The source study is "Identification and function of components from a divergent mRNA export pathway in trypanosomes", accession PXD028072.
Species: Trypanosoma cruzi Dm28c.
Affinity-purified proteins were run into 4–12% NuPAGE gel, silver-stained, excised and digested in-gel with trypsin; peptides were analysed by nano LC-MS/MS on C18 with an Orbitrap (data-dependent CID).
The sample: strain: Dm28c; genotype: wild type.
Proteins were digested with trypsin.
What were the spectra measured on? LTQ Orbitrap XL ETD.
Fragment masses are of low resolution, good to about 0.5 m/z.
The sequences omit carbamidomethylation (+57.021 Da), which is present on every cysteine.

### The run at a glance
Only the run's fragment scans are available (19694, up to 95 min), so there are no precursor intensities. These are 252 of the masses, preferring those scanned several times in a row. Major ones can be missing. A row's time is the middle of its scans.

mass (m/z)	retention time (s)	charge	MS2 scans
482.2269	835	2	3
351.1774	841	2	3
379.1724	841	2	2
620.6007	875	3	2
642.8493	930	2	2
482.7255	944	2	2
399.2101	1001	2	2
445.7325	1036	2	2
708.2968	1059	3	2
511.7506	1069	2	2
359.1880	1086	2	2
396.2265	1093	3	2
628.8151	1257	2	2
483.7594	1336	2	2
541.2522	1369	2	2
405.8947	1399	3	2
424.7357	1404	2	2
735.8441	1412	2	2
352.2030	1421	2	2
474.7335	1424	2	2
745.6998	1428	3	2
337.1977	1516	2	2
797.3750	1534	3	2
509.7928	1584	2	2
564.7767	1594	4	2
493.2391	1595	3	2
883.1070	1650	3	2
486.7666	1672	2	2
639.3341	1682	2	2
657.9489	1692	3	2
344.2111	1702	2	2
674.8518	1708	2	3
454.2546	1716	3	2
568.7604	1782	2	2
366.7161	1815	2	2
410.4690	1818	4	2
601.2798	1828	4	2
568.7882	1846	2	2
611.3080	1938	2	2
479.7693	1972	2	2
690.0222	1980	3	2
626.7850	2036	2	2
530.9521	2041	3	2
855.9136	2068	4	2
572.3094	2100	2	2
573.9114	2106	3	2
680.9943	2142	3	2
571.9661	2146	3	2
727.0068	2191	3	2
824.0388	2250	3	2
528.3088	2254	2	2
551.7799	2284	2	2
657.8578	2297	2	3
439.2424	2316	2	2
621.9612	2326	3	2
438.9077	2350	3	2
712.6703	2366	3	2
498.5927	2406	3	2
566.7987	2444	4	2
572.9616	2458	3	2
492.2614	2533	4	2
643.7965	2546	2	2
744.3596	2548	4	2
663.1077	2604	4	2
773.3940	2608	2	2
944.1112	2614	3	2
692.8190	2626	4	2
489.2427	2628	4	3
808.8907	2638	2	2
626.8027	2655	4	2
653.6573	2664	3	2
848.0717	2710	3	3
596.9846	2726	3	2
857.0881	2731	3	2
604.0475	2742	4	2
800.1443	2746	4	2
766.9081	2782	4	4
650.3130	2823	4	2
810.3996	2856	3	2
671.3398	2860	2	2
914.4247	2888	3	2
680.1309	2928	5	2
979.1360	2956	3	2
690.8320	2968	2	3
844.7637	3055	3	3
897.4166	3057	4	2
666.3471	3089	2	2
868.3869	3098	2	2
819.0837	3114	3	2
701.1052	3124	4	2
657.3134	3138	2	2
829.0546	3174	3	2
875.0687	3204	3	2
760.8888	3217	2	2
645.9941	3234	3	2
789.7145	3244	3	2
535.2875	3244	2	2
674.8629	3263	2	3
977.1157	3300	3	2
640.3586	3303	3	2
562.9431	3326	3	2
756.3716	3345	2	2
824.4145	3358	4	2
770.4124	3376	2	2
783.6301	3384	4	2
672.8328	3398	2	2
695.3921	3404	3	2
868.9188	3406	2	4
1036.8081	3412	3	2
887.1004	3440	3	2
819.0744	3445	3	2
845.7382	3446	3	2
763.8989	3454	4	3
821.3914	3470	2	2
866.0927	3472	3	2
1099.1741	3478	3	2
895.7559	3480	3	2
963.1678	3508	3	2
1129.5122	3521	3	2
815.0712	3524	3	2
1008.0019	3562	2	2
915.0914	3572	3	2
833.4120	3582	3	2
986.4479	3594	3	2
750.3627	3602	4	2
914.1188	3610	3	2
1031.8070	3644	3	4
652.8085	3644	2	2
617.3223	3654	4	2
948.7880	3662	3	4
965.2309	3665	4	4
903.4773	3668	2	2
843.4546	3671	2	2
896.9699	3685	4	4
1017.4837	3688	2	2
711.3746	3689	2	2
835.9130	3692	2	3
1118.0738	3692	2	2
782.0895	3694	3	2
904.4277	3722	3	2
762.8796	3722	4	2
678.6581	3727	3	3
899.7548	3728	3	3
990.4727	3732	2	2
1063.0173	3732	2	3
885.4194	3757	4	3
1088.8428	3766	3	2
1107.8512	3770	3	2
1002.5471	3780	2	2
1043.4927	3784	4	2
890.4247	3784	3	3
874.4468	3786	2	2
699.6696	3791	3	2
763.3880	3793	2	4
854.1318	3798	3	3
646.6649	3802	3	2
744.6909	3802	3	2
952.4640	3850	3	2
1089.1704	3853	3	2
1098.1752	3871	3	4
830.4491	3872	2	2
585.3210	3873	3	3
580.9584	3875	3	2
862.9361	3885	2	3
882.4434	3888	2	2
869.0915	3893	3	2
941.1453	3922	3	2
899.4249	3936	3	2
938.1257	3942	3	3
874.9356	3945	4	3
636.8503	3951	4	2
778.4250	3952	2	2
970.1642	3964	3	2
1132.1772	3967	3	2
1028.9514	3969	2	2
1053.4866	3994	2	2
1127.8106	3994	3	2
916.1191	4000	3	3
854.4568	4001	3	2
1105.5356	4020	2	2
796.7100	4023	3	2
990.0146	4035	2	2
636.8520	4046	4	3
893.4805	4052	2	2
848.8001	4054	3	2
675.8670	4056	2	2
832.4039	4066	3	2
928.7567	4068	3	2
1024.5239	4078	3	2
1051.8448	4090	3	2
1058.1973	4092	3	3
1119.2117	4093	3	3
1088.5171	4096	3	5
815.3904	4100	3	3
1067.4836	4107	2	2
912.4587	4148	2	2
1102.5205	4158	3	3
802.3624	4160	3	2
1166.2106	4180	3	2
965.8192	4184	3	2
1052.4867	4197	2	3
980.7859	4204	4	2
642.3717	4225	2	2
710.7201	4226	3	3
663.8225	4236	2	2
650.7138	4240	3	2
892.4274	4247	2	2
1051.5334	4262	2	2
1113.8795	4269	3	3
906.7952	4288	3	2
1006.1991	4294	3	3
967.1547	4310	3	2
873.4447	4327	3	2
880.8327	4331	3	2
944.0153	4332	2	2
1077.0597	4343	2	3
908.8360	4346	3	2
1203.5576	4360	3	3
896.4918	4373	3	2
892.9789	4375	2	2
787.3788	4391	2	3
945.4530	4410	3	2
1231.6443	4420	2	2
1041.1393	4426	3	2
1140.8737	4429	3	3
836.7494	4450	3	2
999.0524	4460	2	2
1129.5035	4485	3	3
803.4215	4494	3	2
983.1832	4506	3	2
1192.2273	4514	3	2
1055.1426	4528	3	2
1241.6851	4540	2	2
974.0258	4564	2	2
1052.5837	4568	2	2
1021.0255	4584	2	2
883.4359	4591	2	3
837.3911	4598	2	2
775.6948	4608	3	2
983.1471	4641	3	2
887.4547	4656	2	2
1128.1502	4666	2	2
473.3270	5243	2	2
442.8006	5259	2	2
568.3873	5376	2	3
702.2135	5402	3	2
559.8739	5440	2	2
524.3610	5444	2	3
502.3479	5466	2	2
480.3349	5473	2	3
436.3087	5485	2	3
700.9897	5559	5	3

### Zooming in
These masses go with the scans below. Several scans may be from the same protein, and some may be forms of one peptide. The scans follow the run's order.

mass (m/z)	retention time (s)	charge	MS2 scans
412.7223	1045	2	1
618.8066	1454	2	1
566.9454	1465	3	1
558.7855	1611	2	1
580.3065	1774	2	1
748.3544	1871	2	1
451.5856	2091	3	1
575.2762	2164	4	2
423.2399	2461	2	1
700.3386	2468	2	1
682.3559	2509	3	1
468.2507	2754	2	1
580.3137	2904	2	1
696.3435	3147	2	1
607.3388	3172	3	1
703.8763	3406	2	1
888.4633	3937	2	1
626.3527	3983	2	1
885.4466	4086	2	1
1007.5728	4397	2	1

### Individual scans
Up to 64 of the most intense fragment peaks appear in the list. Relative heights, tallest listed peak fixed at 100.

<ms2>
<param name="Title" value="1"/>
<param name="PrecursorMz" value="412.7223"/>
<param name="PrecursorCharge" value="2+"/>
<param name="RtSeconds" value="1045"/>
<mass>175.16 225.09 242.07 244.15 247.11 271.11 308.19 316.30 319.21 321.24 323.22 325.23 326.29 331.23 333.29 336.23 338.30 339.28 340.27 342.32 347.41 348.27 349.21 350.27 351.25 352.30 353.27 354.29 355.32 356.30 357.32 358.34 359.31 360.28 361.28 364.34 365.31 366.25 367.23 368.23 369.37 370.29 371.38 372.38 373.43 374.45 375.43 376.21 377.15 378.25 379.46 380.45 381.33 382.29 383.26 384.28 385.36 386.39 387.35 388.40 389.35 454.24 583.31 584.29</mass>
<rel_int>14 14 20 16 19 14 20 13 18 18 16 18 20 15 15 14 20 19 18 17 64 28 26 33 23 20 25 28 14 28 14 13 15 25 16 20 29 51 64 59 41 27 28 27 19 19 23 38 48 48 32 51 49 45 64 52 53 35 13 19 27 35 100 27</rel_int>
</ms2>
Call: IQEAHAR
Estimated confidence: low, 55%
Other candidates: nothing close
Fragment assignments: y1 +R 175.16, y3 +HA 383.26, y4 +A 454.24, y5 +E 583.31, b2 +IQ 242.07, b3 +E 371.38, b2-NH3 225.09, b3-H2O 353.27, y5 iso1 584.29

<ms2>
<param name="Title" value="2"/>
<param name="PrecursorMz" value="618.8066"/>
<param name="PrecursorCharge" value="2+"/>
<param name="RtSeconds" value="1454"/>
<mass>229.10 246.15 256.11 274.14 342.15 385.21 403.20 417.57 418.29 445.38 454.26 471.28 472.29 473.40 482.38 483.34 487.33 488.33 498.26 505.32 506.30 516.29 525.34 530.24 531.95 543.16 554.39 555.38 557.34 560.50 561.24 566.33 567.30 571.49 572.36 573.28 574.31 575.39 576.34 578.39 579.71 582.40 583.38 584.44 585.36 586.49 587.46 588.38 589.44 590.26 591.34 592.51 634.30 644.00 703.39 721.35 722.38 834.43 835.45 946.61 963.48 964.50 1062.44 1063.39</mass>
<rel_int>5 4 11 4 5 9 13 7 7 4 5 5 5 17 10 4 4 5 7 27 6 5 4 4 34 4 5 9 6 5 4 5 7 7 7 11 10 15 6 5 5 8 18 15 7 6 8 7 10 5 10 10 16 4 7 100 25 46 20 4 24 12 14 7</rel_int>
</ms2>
Call: SSVEISESKDR
Estimated confidence: very high, 99%
Other candidates: nothing close
Fragment assignments: y3 +KDR 418.29, y4 +S 505.32, y5 +E 634.30, y6 +S 721.35, y7 +I 834.43, y8 +E 963.48, y8++ 482.38, y10++ +SV 575.39, b3 +SSV 274.14, b4 +E 403.20, b5 +I 516.29, y4-H2O 487.33, y6-H2O 703.39, y8-H2O++ 473.40, b3-H2O 256.11, b4-H2O 385.21, b5-H2O 498.26, a3 246.15, y9++ or b10++ 531.95, b10 or y9 1062.44, y4 iso1 506.30, y6 iso1 722.38, y7 iso1 835.45, y8 iso1 964.50

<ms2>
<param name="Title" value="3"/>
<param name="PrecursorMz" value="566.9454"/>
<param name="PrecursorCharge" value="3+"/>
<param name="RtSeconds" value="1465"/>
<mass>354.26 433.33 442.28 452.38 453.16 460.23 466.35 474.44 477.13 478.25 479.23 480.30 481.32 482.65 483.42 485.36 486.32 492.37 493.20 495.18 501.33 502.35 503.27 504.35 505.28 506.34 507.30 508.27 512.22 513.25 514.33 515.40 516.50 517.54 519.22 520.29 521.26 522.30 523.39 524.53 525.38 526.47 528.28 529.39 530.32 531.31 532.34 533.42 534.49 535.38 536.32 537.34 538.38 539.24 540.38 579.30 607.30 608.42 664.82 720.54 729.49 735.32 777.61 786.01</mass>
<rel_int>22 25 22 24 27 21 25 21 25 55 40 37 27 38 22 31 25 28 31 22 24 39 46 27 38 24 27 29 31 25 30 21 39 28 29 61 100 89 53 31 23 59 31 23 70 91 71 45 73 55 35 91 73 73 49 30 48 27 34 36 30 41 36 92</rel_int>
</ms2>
Call: KLEAHQQEQEAMTR
Estimated confidence: very high, 99%
Other candidates: nothing close
Fragment assignments: y4 478.25, y5 +E 607.30, y6 +Q 735.32, y11++ 664.82, y12++ +E 729.49, y13++ +L 786.01, b4 442.28, b5 +H 579.30, y4-H2O 460.23, b3-NH3 or b6++ 354.26

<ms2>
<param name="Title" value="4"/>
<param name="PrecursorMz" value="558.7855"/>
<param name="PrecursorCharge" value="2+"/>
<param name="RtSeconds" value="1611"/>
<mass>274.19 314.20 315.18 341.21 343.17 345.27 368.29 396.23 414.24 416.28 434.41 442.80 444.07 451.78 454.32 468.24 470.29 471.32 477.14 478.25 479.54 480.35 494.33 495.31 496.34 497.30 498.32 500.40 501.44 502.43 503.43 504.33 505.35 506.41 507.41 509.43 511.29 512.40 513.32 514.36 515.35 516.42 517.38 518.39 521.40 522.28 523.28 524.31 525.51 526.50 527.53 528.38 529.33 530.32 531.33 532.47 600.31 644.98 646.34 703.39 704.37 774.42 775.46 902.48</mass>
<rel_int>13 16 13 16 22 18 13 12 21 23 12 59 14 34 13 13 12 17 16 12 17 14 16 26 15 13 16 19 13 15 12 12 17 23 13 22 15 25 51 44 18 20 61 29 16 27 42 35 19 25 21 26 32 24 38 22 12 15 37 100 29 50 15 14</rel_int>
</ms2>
Call: VDQAGETAAVR
Estimated confidence: very high, 99%
Other candidates: nothing close
Fragment assignments: y2 +VR 274.19, y3 +A 345.27, y4 +A 416.28, y5 +T 517.38, y6 +E 646.34, y7 +G 703.39, y8 +A 774.42, y9 +Q 902.48, y9++ 451.78, y10++ +D 509.43, b3 +VDQ 343.17, b4 +A 414.24, b5 +G 471.32, b6 +E 600.31, b4-H2O 396.23, y5 iso1 518.39, y7 iso1 704.37, y8 iso1 775.46

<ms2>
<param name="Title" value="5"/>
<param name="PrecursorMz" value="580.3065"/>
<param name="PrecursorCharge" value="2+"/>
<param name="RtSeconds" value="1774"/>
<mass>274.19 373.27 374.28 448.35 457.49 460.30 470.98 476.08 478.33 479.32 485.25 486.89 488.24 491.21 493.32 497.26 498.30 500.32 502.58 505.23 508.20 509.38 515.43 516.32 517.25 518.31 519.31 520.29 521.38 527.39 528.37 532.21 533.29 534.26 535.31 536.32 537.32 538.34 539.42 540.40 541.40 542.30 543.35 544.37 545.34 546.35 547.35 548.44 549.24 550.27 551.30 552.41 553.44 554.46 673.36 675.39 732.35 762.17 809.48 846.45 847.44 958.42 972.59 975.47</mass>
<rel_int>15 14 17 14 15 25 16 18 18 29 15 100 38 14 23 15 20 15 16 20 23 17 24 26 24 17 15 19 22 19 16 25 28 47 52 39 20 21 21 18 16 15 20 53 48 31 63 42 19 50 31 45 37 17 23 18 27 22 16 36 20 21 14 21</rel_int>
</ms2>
Call: ALENGQSSVVR
Estimated confidence: very high, 99%
Other candidates: nothing close
Fragment assignments: y2 +VR 274.19, y3 +V 373.27, y4 +S 460.30, y5 +S 547.35, y6 +Q 675.39, y7 +G 732.35, y8 +N 846.45, y9 +E 975.47, y9++ 488.24, b5 485.25, y8 iso1 847.44

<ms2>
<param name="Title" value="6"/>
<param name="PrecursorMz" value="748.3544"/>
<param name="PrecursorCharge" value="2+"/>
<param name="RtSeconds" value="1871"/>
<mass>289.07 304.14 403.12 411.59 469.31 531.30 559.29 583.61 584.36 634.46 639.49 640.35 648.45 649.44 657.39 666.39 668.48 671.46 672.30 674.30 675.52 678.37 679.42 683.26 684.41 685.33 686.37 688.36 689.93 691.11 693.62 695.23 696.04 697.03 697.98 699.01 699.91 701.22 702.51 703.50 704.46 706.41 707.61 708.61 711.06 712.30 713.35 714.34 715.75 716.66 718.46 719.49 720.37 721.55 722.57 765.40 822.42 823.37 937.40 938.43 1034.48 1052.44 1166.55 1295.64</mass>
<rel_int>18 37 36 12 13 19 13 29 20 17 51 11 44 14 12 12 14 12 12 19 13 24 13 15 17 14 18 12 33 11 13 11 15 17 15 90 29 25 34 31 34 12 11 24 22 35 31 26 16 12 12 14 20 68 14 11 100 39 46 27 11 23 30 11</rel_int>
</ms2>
Call: VTENDDGSFKVER
Estimated confidence: very high, 99%
Other candidates: nothing close
Fragment assignments: y2 +ER 304.14, y3 +V 403.12, y4 +K 531.30, y5 +F 678.37, y6 +S 765.40, y7 +G 822.42, y8 +D 937.40, y8++ 469.31, y9 +D 1052.44, y10 +N 1166.55, y11 +E 1295.64, y11++ 648.45, y12++ +T 699.01, b5 559.29, b6 +D 674.30, y9-H2O 1034.48, y5 iso1 679.42, y7 iso1 823.37, y8 iso1 938.43

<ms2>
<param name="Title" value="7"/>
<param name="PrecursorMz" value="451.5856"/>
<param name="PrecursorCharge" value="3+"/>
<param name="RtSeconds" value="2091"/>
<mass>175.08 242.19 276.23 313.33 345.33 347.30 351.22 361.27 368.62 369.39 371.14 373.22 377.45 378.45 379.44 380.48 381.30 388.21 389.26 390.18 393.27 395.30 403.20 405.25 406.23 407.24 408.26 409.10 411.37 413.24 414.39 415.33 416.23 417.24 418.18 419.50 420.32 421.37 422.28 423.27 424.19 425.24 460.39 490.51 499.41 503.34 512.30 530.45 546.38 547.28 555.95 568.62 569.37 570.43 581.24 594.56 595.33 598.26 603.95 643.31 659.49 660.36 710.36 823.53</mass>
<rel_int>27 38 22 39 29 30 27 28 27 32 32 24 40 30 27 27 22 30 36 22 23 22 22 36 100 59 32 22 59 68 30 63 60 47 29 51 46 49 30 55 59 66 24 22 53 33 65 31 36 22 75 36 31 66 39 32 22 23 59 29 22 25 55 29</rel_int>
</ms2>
Call: EILKDELVHEK
Estimated confidence: very high, 99%
Other candidates: nothing close
Fragment assignments: y2 +EK 276.23, y3 +H 413.24, y4 +V 512.30, y5++ +L 313.33, y8++ +KDE 499.41, y9++ +L 555.95, y9+++ 371.14, b7++ 421.37, b10++ +VHE 603.95, y3-H2O 395.30

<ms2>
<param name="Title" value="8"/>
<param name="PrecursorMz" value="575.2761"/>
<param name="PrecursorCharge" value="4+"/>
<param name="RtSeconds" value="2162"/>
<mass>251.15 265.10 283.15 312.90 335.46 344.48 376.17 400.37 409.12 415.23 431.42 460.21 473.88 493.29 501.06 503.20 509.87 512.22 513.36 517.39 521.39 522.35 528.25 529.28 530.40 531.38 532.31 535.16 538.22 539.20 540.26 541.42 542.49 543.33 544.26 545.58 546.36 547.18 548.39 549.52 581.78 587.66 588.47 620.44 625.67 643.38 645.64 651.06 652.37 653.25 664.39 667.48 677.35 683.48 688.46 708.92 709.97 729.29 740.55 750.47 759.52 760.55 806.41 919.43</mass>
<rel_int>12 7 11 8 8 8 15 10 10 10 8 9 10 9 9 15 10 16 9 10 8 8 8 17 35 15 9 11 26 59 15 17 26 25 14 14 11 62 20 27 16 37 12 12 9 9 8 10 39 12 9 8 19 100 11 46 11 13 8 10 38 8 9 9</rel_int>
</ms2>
Call: LHGDDDKTLEDIEEEQQKR
Estimated confidence: very high, 99%
Other candidates: nothing close
Fragment assignments: y3 +QKR 431.42, y5 +EQ 688.46, y8++ +IEE 530.40, y10++ +ED 652.37, y12++ +TL 759.52, y17+++ 683.48, b2 +LH 251.15, b5 +GDD 538.22, b11++ 620.44, y9++ or y14+++ 587.66, y11++ or b18+++ 708.92

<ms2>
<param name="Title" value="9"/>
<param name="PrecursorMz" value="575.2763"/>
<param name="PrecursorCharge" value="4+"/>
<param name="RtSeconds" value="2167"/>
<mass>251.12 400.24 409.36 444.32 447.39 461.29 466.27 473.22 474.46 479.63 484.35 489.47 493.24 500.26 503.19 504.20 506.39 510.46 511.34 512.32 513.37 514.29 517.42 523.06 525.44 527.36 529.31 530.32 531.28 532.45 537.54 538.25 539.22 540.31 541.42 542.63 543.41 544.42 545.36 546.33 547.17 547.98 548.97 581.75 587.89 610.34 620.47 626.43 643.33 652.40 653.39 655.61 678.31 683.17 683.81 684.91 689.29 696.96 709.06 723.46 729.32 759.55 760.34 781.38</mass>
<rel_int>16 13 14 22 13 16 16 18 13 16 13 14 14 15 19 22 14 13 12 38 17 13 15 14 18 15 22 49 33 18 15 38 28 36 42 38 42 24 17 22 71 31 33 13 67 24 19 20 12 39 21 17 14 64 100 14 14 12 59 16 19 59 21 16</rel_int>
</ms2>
Same precursor as scan 8 and at about the same time. Shared peaks include scan 8's b2, b5, b11++, y8++, y10++ and y12++.
Call: LHGDDDKTLEDIEEEQQKR
Estimated confidence: very high, 99%
Other candidates: nothing close
Fragment assignments: y8++ 530.32, y10++ +ED 652.40, y11++ +L 709.06, y12++ +T 759.55, b2 +LH 251.12, b5 +GDD 538.25, b7 +DK 781.38, b11++ 620.47, y4-H2O 541.42, y9++ or y14+++ 587.89

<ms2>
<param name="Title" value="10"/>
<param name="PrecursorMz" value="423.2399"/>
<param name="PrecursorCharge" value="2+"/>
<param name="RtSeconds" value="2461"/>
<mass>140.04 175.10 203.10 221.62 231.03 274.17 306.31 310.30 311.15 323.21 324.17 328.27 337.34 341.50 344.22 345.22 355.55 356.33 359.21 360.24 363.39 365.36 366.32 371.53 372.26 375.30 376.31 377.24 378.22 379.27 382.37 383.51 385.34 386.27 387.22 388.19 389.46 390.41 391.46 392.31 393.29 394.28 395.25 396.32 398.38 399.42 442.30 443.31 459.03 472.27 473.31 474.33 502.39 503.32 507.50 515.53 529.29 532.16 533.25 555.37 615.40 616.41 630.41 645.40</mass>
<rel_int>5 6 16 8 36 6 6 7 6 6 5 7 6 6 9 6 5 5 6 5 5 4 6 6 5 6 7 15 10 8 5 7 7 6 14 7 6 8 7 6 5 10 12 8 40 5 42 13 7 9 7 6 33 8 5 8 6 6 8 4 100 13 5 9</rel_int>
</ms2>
Call: TELDIVR
Estimated confidence: very high, 99%
Other candidates: nothing close
Fragment assignments: y1 +R 175.10, y2 +V 274.17, y3 +I 387.22, y4 +D 502.39, y5 +L 615.40, b2 +TE 231.03, b3 +L 344.22, a2 203.10, y4 iso1 503.32, y5 iso1 616.41

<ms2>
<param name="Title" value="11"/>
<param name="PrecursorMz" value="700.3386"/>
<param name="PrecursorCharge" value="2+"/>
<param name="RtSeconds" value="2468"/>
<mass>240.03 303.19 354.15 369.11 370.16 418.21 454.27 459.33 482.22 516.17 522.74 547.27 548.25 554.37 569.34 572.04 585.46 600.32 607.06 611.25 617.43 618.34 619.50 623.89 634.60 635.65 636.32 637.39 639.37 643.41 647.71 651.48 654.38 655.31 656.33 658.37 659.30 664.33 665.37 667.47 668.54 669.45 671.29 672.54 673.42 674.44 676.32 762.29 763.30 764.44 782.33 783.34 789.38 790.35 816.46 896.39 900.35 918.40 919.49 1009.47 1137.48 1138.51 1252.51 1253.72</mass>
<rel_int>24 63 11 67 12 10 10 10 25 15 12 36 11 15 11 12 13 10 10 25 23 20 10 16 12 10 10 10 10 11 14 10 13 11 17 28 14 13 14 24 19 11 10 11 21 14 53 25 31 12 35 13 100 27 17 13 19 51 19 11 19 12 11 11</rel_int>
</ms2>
Call: [Gln->pyro-Glu]-QQELELEEDKR
Estimated confidence: very high, 99%
Other candidates: nothing close
Fragment assignments: y2 +KR 303.19, y3 +D 418.21, y4 +E 547.27, y5 +E 676.32, y6 +L 789.38, y7 +E 918.40, b2 +[Gln->pyro-Glu]-QQ 240.03, b3 +E 369.11, b4 +L 482.22, b5 +E 611.25, a4 454.27, b3 iso1 370.16, y4 iso1 548.25, y6 iso1 790.35, y7 iso1 919.49

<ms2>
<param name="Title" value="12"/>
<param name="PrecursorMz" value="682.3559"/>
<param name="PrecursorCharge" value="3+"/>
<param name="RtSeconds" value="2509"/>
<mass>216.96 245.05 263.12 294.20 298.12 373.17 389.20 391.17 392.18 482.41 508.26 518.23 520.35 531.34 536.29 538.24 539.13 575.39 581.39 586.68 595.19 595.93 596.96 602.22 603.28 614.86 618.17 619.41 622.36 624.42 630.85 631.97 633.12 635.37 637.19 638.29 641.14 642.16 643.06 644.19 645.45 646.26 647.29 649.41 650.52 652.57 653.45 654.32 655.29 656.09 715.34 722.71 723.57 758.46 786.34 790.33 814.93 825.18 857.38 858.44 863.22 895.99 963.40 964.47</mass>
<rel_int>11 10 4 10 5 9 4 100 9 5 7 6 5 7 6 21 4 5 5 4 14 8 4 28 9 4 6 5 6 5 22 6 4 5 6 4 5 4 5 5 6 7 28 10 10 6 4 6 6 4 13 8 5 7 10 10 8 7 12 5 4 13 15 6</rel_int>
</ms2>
Call: unknown

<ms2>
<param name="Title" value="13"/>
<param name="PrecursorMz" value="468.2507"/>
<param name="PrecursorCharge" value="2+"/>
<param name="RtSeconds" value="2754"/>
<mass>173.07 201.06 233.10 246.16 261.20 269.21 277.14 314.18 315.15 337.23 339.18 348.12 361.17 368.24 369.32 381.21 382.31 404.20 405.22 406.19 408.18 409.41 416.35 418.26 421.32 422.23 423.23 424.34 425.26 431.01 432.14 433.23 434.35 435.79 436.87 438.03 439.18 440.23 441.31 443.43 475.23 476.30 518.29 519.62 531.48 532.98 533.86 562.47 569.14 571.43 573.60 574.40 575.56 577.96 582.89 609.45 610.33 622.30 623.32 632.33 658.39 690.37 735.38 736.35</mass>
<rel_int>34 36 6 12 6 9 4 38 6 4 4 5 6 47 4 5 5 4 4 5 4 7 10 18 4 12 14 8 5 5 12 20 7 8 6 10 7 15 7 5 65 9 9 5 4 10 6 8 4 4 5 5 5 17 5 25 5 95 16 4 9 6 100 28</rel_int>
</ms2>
Call: SILFGGDAR
Estimated confidence: very high, 99%
Other candidates: nothing close
Fragment assignments: y2 +AR 246.16, y3 +D 361.17, y4 +G 418.26, y5 +G 475.23, y6 +F 622.30, y7 +L 735.38, y7++ 368.24, b2 +SI 201.06, b3 +L 314.18, b5 +FG 518.29, b7 +GD 690.37, a2 173.07, y5 iso1 476.30, y6 iso1 623.32, y7 iso1 736.35

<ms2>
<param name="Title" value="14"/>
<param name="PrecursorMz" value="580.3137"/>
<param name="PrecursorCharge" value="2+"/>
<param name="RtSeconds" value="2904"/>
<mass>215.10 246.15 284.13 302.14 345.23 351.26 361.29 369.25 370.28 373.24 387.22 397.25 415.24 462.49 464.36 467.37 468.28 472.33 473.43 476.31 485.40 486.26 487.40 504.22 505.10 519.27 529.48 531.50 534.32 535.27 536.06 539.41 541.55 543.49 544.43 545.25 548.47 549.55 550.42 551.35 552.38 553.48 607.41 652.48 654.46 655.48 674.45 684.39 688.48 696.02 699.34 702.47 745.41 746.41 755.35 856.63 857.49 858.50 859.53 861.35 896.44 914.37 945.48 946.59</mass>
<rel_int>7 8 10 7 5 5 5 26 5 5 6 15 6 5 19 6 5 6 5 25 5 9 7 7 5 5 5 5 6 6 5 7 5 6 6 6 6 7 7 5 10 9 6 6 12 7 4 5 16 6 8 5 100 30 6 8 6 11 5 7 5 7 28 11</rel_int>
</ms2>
Call: VDSIGLVDDVK
Estimated confidence: very high, 99%
Other candidates: nothing close
Fragment assignments: y2 +VK 246.15, y3 +D 361.29, y4 +D 476.31, y6 +LV 688.48, y7 +G 745.41, y7++ 373.24, y8 +I 858.50, y9 +S 945.48, b2 +VD 215.10, b3 +S 302.14, b4 +I 415.24, b5 +G 472.33, b7 +LV 684.39, b9 +DD 914.37, y9-H2O++ 464.36, b3-H2O 284.13, b4-H2O 397.25, b9-H2O 896.44, a4 387.22, y7 iso1 746.41, y8 iso1 859.53, y9 iso1 946.59

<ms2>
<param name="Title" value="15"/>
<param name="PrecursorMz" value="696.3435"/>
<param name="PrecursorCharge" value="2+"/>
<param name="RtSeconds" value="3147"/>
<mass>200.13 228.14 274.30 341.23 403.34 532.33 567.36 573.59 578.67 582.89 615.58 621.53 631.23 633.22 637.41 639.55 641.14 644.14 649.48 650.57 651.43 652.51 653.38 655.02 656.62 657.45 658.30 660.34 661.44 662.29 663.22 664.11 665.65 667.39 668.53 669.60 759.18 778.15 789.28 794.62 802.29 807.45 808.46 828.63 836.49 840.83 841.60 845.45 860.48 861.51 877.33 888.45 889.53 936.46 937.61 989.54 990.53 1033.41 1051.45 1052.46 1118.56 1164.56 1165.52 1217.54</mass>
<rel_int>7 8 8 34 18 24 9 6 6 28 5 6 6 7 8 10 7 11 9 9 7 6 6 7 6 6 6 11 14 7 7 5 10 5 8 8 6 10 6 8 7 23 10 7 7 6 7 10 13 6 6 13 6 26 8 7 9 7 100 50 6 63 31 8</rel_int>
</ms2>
Call: NLIDEQFEEVR
Estimated confidence: very high, 99%
Other candidates: nothing close
Fragment assignments: y2 +VR 274.30, y3 +E 403.34, y4 +E 532.33, y6 +QF 807.45, y7 +E 936.46, y8 +D 1051.45, y9 +I 1164.56, y9++ 582.89, y10++ +L 639.55, b2 +NL 228.14, b3 +I 341.23, b7 860.48, b8 +E 989.54, b9 +E 1118.56, b10 +V 1217.54, y5-H2O 661.44, y8-H2O 1033.41, b5-H2O 567.36, a2 200.13, y6 iso1 808.46, b7 iso1 861.51, y7 iso1 937.61, y8 iso1 1052.46, y9 iso1 1165.52

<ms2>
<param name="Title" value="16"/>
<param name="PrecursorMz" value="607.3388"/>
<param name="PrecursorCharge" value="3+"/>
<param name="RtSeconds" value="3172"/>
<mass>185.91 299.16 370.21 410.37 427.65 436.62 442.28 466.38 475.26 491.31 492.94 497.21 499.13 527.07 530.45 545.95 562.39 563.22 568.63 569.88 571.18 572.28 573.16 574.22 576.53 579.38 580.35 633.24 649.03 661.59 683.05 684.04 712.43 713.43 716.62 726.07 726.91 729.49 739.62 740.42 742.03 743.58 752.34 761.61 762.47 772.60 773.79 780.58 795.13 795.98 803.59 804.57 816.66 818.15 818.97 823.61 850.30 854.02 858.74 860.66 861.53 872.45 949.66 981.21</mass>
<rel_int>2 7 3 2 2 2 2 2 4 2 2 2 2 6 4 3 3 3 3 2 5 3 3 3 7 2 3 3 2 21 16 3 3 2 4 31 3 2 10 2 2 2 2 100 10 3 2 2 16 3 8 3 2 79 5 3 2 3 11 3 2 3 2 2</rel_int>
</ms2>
Call: NALAEGIVAGGGAALLHASK
Estimated confidence: very high, 99%
Other candidates: nothing close
Fragment assignments: y4 442.28, y7 +ALL 739.62, y11++ 491.31, y15++ 661.59, y16++ +E 726.07, y17++ +A 761.61, y18++ +L 818.15, b3 +NAL 299.16, y7 iso1 740.42

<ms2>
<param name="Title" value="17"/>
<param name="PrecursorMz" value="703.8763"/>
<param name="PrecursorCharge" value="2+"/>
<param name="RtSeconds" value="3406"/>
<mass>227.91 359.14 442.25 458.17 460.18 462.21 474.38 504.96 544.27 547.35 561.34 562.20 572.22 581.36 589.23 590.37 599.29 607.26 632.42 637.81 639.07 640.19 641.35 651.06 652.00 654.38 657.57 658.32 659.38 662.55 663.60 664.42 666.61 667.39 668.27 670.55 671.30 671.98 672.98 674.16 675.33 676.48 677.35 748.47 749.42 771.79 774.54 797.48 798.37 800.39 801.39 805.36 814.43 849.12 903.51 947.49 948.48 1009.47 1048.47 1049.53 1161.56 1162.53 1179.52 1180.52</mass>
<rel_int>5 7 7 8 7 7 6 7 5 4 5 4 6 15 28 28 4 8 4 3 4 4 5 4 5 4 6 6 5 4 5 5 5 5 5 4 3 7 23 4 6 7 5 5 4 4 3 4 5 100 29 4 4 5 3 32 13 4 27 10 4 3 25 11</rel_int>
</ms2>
Call: NIMTFPLQSTVR
Estimated confidence: very high, 99%
Other candidates: nothing close
Fragment assignments: y4 462.21, y7 +PLQ 800.39, y8 +F 947.49, y9 +T 1048.47, y10 +M 1179.52, b3 +NIM 359.14, b4 +T 460.18, b5 +F 607.26, y5-H2O 572.22, y10-H2O 1161.56, y10-H2O++ 581.36, b4-H2O 442.25, b5-H2O 589.23, y5 or y10++ 590.37, y7 iso1 801.39, y8 iso1 948.48, y9 iso1 1049.53, y10 iso1 1180.52

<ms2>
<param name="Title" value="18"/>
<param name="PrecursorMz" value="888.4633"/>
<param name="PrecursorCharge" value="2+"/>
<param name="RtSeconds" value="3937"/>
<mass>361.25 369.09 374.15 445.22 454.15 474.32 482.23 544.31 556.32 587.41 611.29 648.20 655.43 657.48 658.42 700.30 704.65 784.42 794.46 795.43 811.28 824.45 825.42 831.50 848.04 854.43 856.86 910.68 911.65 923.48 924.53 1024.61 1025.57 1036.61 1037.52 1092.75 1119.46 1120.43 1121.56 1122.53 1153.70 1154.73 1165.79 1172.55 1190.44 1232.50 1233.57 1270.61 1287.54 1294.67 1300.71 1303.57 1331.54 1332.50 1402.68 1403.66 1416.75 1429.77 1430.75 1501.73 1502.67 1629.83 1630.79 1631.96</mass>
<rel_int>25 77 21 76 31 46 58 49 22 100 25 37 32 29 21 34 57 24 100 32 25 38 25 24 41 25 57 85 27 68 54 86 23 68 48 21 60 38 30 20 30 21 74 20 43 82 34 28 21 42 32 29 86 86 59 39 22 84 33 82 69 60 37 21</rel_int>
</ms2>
Call: [Gln->pyro-Glu]-QQEIEELEHIVAVQK
Estimated confidence: very high, 99%
Other candidates: nothing close
Fragment assignments: y3 +VQK 374.15, y4 +A 445.22, y5 +V 544.31, y6 +I 657.48, y7 +H 794.46, y8 +E 923.48, y9 +L 1036.61, y10 +E 1165.79, y11 +E 1294.67, y12++ +I 704.65, b3 +[Gln->pyro-Glu]-QQE 369.09, b4 +I 482.23, b5 +E 611.29, b9 1119.46, b10 +I 1232.50, b11 +V 1331.54, b12 +A 1402.68, b13 +V 1501.73, b14 +Q 1629.83, a4 454.15, y7 iso1 795.43, y9 iso1 1037.52, b9 iso1 1120.43, b10 iso1 1233.57, b11 iso1 1332.50, b12 iso1 1403.66, b13 iso1 1502.67, b14 iso1 1630.79

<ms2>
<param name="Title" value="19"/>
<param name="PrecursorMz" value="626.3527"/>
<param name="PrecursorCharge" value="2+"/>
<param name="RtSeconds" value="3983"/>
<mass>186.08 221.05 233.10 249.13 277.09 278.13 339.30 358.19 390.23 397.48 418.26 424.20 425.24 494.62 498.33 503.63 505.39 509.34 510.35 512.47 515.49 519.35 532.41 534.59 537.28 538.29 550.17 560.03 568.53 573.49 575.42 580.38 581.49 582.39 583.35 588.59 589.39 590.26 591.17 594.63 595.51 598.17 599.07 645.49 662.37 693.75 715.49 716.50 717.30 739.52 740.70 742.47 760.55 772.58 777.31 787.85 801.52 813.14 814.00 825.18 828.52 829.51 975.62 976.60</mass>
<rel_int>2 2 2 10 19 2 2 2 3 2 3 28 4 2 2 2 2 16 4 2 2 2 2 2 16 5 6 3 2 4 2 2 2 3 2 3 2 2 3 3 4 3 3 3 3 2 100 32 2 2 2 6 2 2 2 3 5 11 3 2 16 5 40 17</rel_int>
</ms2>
Call: FEFLPLSSLAK
Estimated confidence: very high, 99%
Other candidates: nothing close
Fragment assignments: y4 418.26, y5 +S 505.39, y7 +PL 715.49, y7++ 358.19, y8 +L 828.52, y9 +F 975.62, b2 +FE 277.09, b3 +F 424.20, b4 +L 537.28, b4-H2O 519.35, a2 249.13, a4 509.34, b3 iso1 425.24, b4 iso1 538.29, y7 iso1 716.50, y8 iso1 829.51, y9 iso1 976.60

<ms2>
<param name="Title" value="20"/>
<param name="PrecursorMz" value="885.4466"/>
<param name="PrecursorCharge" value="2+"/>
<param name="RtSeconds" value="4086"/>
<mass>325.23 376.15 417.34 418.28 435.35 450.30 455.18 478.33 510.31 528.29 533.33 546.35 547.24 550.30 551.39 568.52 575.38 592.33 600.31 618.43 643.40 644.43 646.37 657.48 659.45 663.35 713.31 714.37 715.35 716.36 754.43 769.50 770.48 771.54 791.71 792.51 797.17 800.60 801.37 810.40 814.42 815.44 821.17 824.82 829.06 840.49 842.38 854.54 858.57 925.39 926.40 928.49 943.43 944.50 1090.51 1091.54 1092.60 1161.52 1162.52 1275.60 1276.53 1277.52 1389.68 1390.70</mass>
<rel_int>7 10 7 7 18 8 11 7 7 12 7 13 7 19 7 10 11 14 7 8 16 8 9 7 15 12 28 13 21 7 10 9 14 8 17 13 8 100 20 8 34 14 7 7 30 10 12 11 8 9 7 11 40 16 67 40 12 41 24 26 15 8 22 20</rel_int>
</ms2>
Call: IGPLNNAFETYDLFR
Estimated confidence: very high, 99%
Other candidates: nothing close
Fragment assignments: y3 +LFR 435.35, y4 +D 550.30, y5 +Y 713.31, y6 +T 814.42, y7 +E 943.43, y8 +F 1090.51, y9 +A 1161.52, y10 +N 1275.60, y11 +N 1389.68, y13++ +PL 800.60, y14++ +G 829.06, y3-H2O 417.34, y4-NH3 533.33, b5-NH3 478.33, b6-NH3 592.33, b7-NH3 663.35, b8-NH3 810.40, a9 928.49, y4 iso1 551.39, y5 iso1 714.37, y6 iso1 815.44, y7 iso1 944.50, y8 iso1 1091.54, y9 iso1 1162.52, y10 iso1 1276.53, y11 iso1 1390.70

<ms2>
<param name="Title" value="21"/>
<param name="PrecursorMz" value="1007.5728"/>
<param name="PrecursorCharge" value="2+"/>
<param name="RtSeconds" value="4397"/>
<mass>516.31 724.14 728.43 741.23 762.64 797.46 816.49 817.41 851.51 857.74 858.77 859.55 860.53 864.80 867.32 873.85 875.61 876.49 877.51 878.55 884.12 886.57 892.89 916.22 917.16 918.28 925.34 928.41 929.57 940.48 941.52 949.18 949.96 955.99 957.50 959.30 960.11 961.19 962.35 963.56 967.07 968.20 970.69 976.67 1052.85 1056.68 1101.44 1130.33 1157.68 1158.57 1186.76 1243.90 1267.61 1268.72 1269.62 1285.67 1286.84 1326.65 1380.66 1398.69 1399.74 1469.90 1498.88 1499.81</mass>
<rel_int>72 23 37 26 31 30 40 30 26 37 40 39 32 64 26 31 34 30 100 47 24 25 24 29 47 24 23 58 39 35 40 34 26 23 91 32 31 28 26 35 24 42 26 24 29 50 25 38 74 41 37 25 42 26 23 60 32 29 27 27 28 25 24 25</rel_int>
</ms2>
Call: VFQLGALQTQAELVDILR
Estimated confidence: very high, 99%
Other candidates: nothing close
Fragment assignments: y4 516.31, y6 +LV 728.43, y8 +AE 928.41, y9 +Q 1056.68, y10 +T 1157.68, y11 +Q 1285.67, y12 +L 1398.69, y13 +A 1469.90, b13 1399.74, b14 +V 1498.88, y7 or b8 857.74, y8 iso1 929.57, y10 iso1 1158.57, y11 iso1 1286.84, b14 iso1 1499.81

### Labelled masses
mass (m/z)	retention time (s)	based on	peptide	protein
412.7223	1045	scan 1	IQEAHAR (uncertain)	Cilia- and flagella-associated protein 45 (V5BJP2), if the peptide is right
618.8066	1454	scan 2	SSVEISESKDR	Chaperonin HSP60, mitochondrial (V5BX62)
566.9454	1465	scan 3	KLEAHQQEQEAMTR	Cilia- and flagella-associated protein 45 (V5BJP2)
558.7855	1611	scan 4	VDQAGETAAVR	5-demethoxyubiquinone hydroxylase, mitochondrial (A0A2V2XCA7)
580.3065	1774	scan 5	ALENGQSSVVR	RING-type E3 ubiquitin transferase (cysteine targeting) (V5ASI5)
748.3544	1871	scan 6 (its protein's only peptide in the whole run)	VTENDDGSFKVER	Ubiquitin/ribosomal protein S27a (V5BV44) (rests on one peptide)
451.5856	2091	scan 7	EILKDELVHEK	5-demethoxyubiquinone hydroxylase, mitochondrial (A0A2V2XCA7)
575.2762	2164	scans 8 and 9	LHGDDDKTLEDIEEEQQKR	Cilia- and flagella-associated protein 45 (V5BJP2)
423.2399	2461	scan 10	TELDIVR	Cilia- and flagella-associated protein 45 (V5BJP2)
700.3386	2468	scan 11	[Gln->pyro-Glu]-QQELELEEDKR	Cilia- and flagella-associated protein 45 (V5BJP2)
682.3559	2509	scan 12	unlabelled	-
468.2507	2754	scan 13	SILFGGDAR	Chaperonin HSP60, mitochondrial (V5BX62)
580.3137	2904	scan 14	VDSIGLVDDVK	Chaperonin HSP60, mitochondrial (V5BX62)
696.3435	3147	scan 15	NLIDEQFEEVR	Cilia- and flagella-associated protein 45 (V5BJP2)
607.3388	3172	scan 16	NALAEGIVAGGGAALLHASK	Chaperonin HSP60, mitochondrial (V5BX62)
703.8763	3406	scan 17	NIMTFPLQSTVR	Cilia- and flagella-associated protein 45 (V5BJP2)
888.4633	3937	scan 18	[Gln->pyro-Glu]-QQEIEELEHIVAVQK	Cilia- and flagella-associated protein 45 (V5BJP2)
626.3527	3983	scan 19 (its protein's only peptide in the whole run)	FEFLPLSSLAK	Peptidase t (V5D8Q0) (rests on one peptide)
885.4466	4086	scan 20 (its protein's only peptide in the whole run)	IGPLNNAFETYDLFR	Transmembrane 9 superfamily member (V5DII3) (rests on one peptide)
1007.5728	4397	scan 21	VFQLGALQTQAELVDILR	RING-type E3 ubiquitin transferase (cysteine targeting) (V5ASI5)

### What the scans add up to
- Scans 2, 13, 14 and 16: 4 peptides of Chaperonin HSP60, mitochondrial (TCDM_02151, V5BX62). These scans cover residues 15-23, 310-320, 387-397 and 407-426 of its 534 residues.
- Scans 3, 8, 9, 10, 11, 15, 17 and 18: 7 peptides of Cilia- and flagella-associated protein 45 (TCDM_03323, V5BJP2). These scans cover residues 45-51, 58-69, 91-109, 117-127, 210-223, 264-274 and 375-389 of its 483 residues. Scan 1 may belong here too.
- Scans 4 and 7: 2 peptides of 5-demethoxyubiquinone hydroxylase, mitochondrial (C3747_13g81, A0A2V2XCA7). These scans cover residues 32-42 and 63-73 of its 205 residues.
- Scans 5 and 21: 2 peptides of RING-type E3 ubiquitin transferase (cysteine targeting) (TCDM_08315, V5ASI5). These scans cover residues 41-58 and 116-126 of its 331 residues.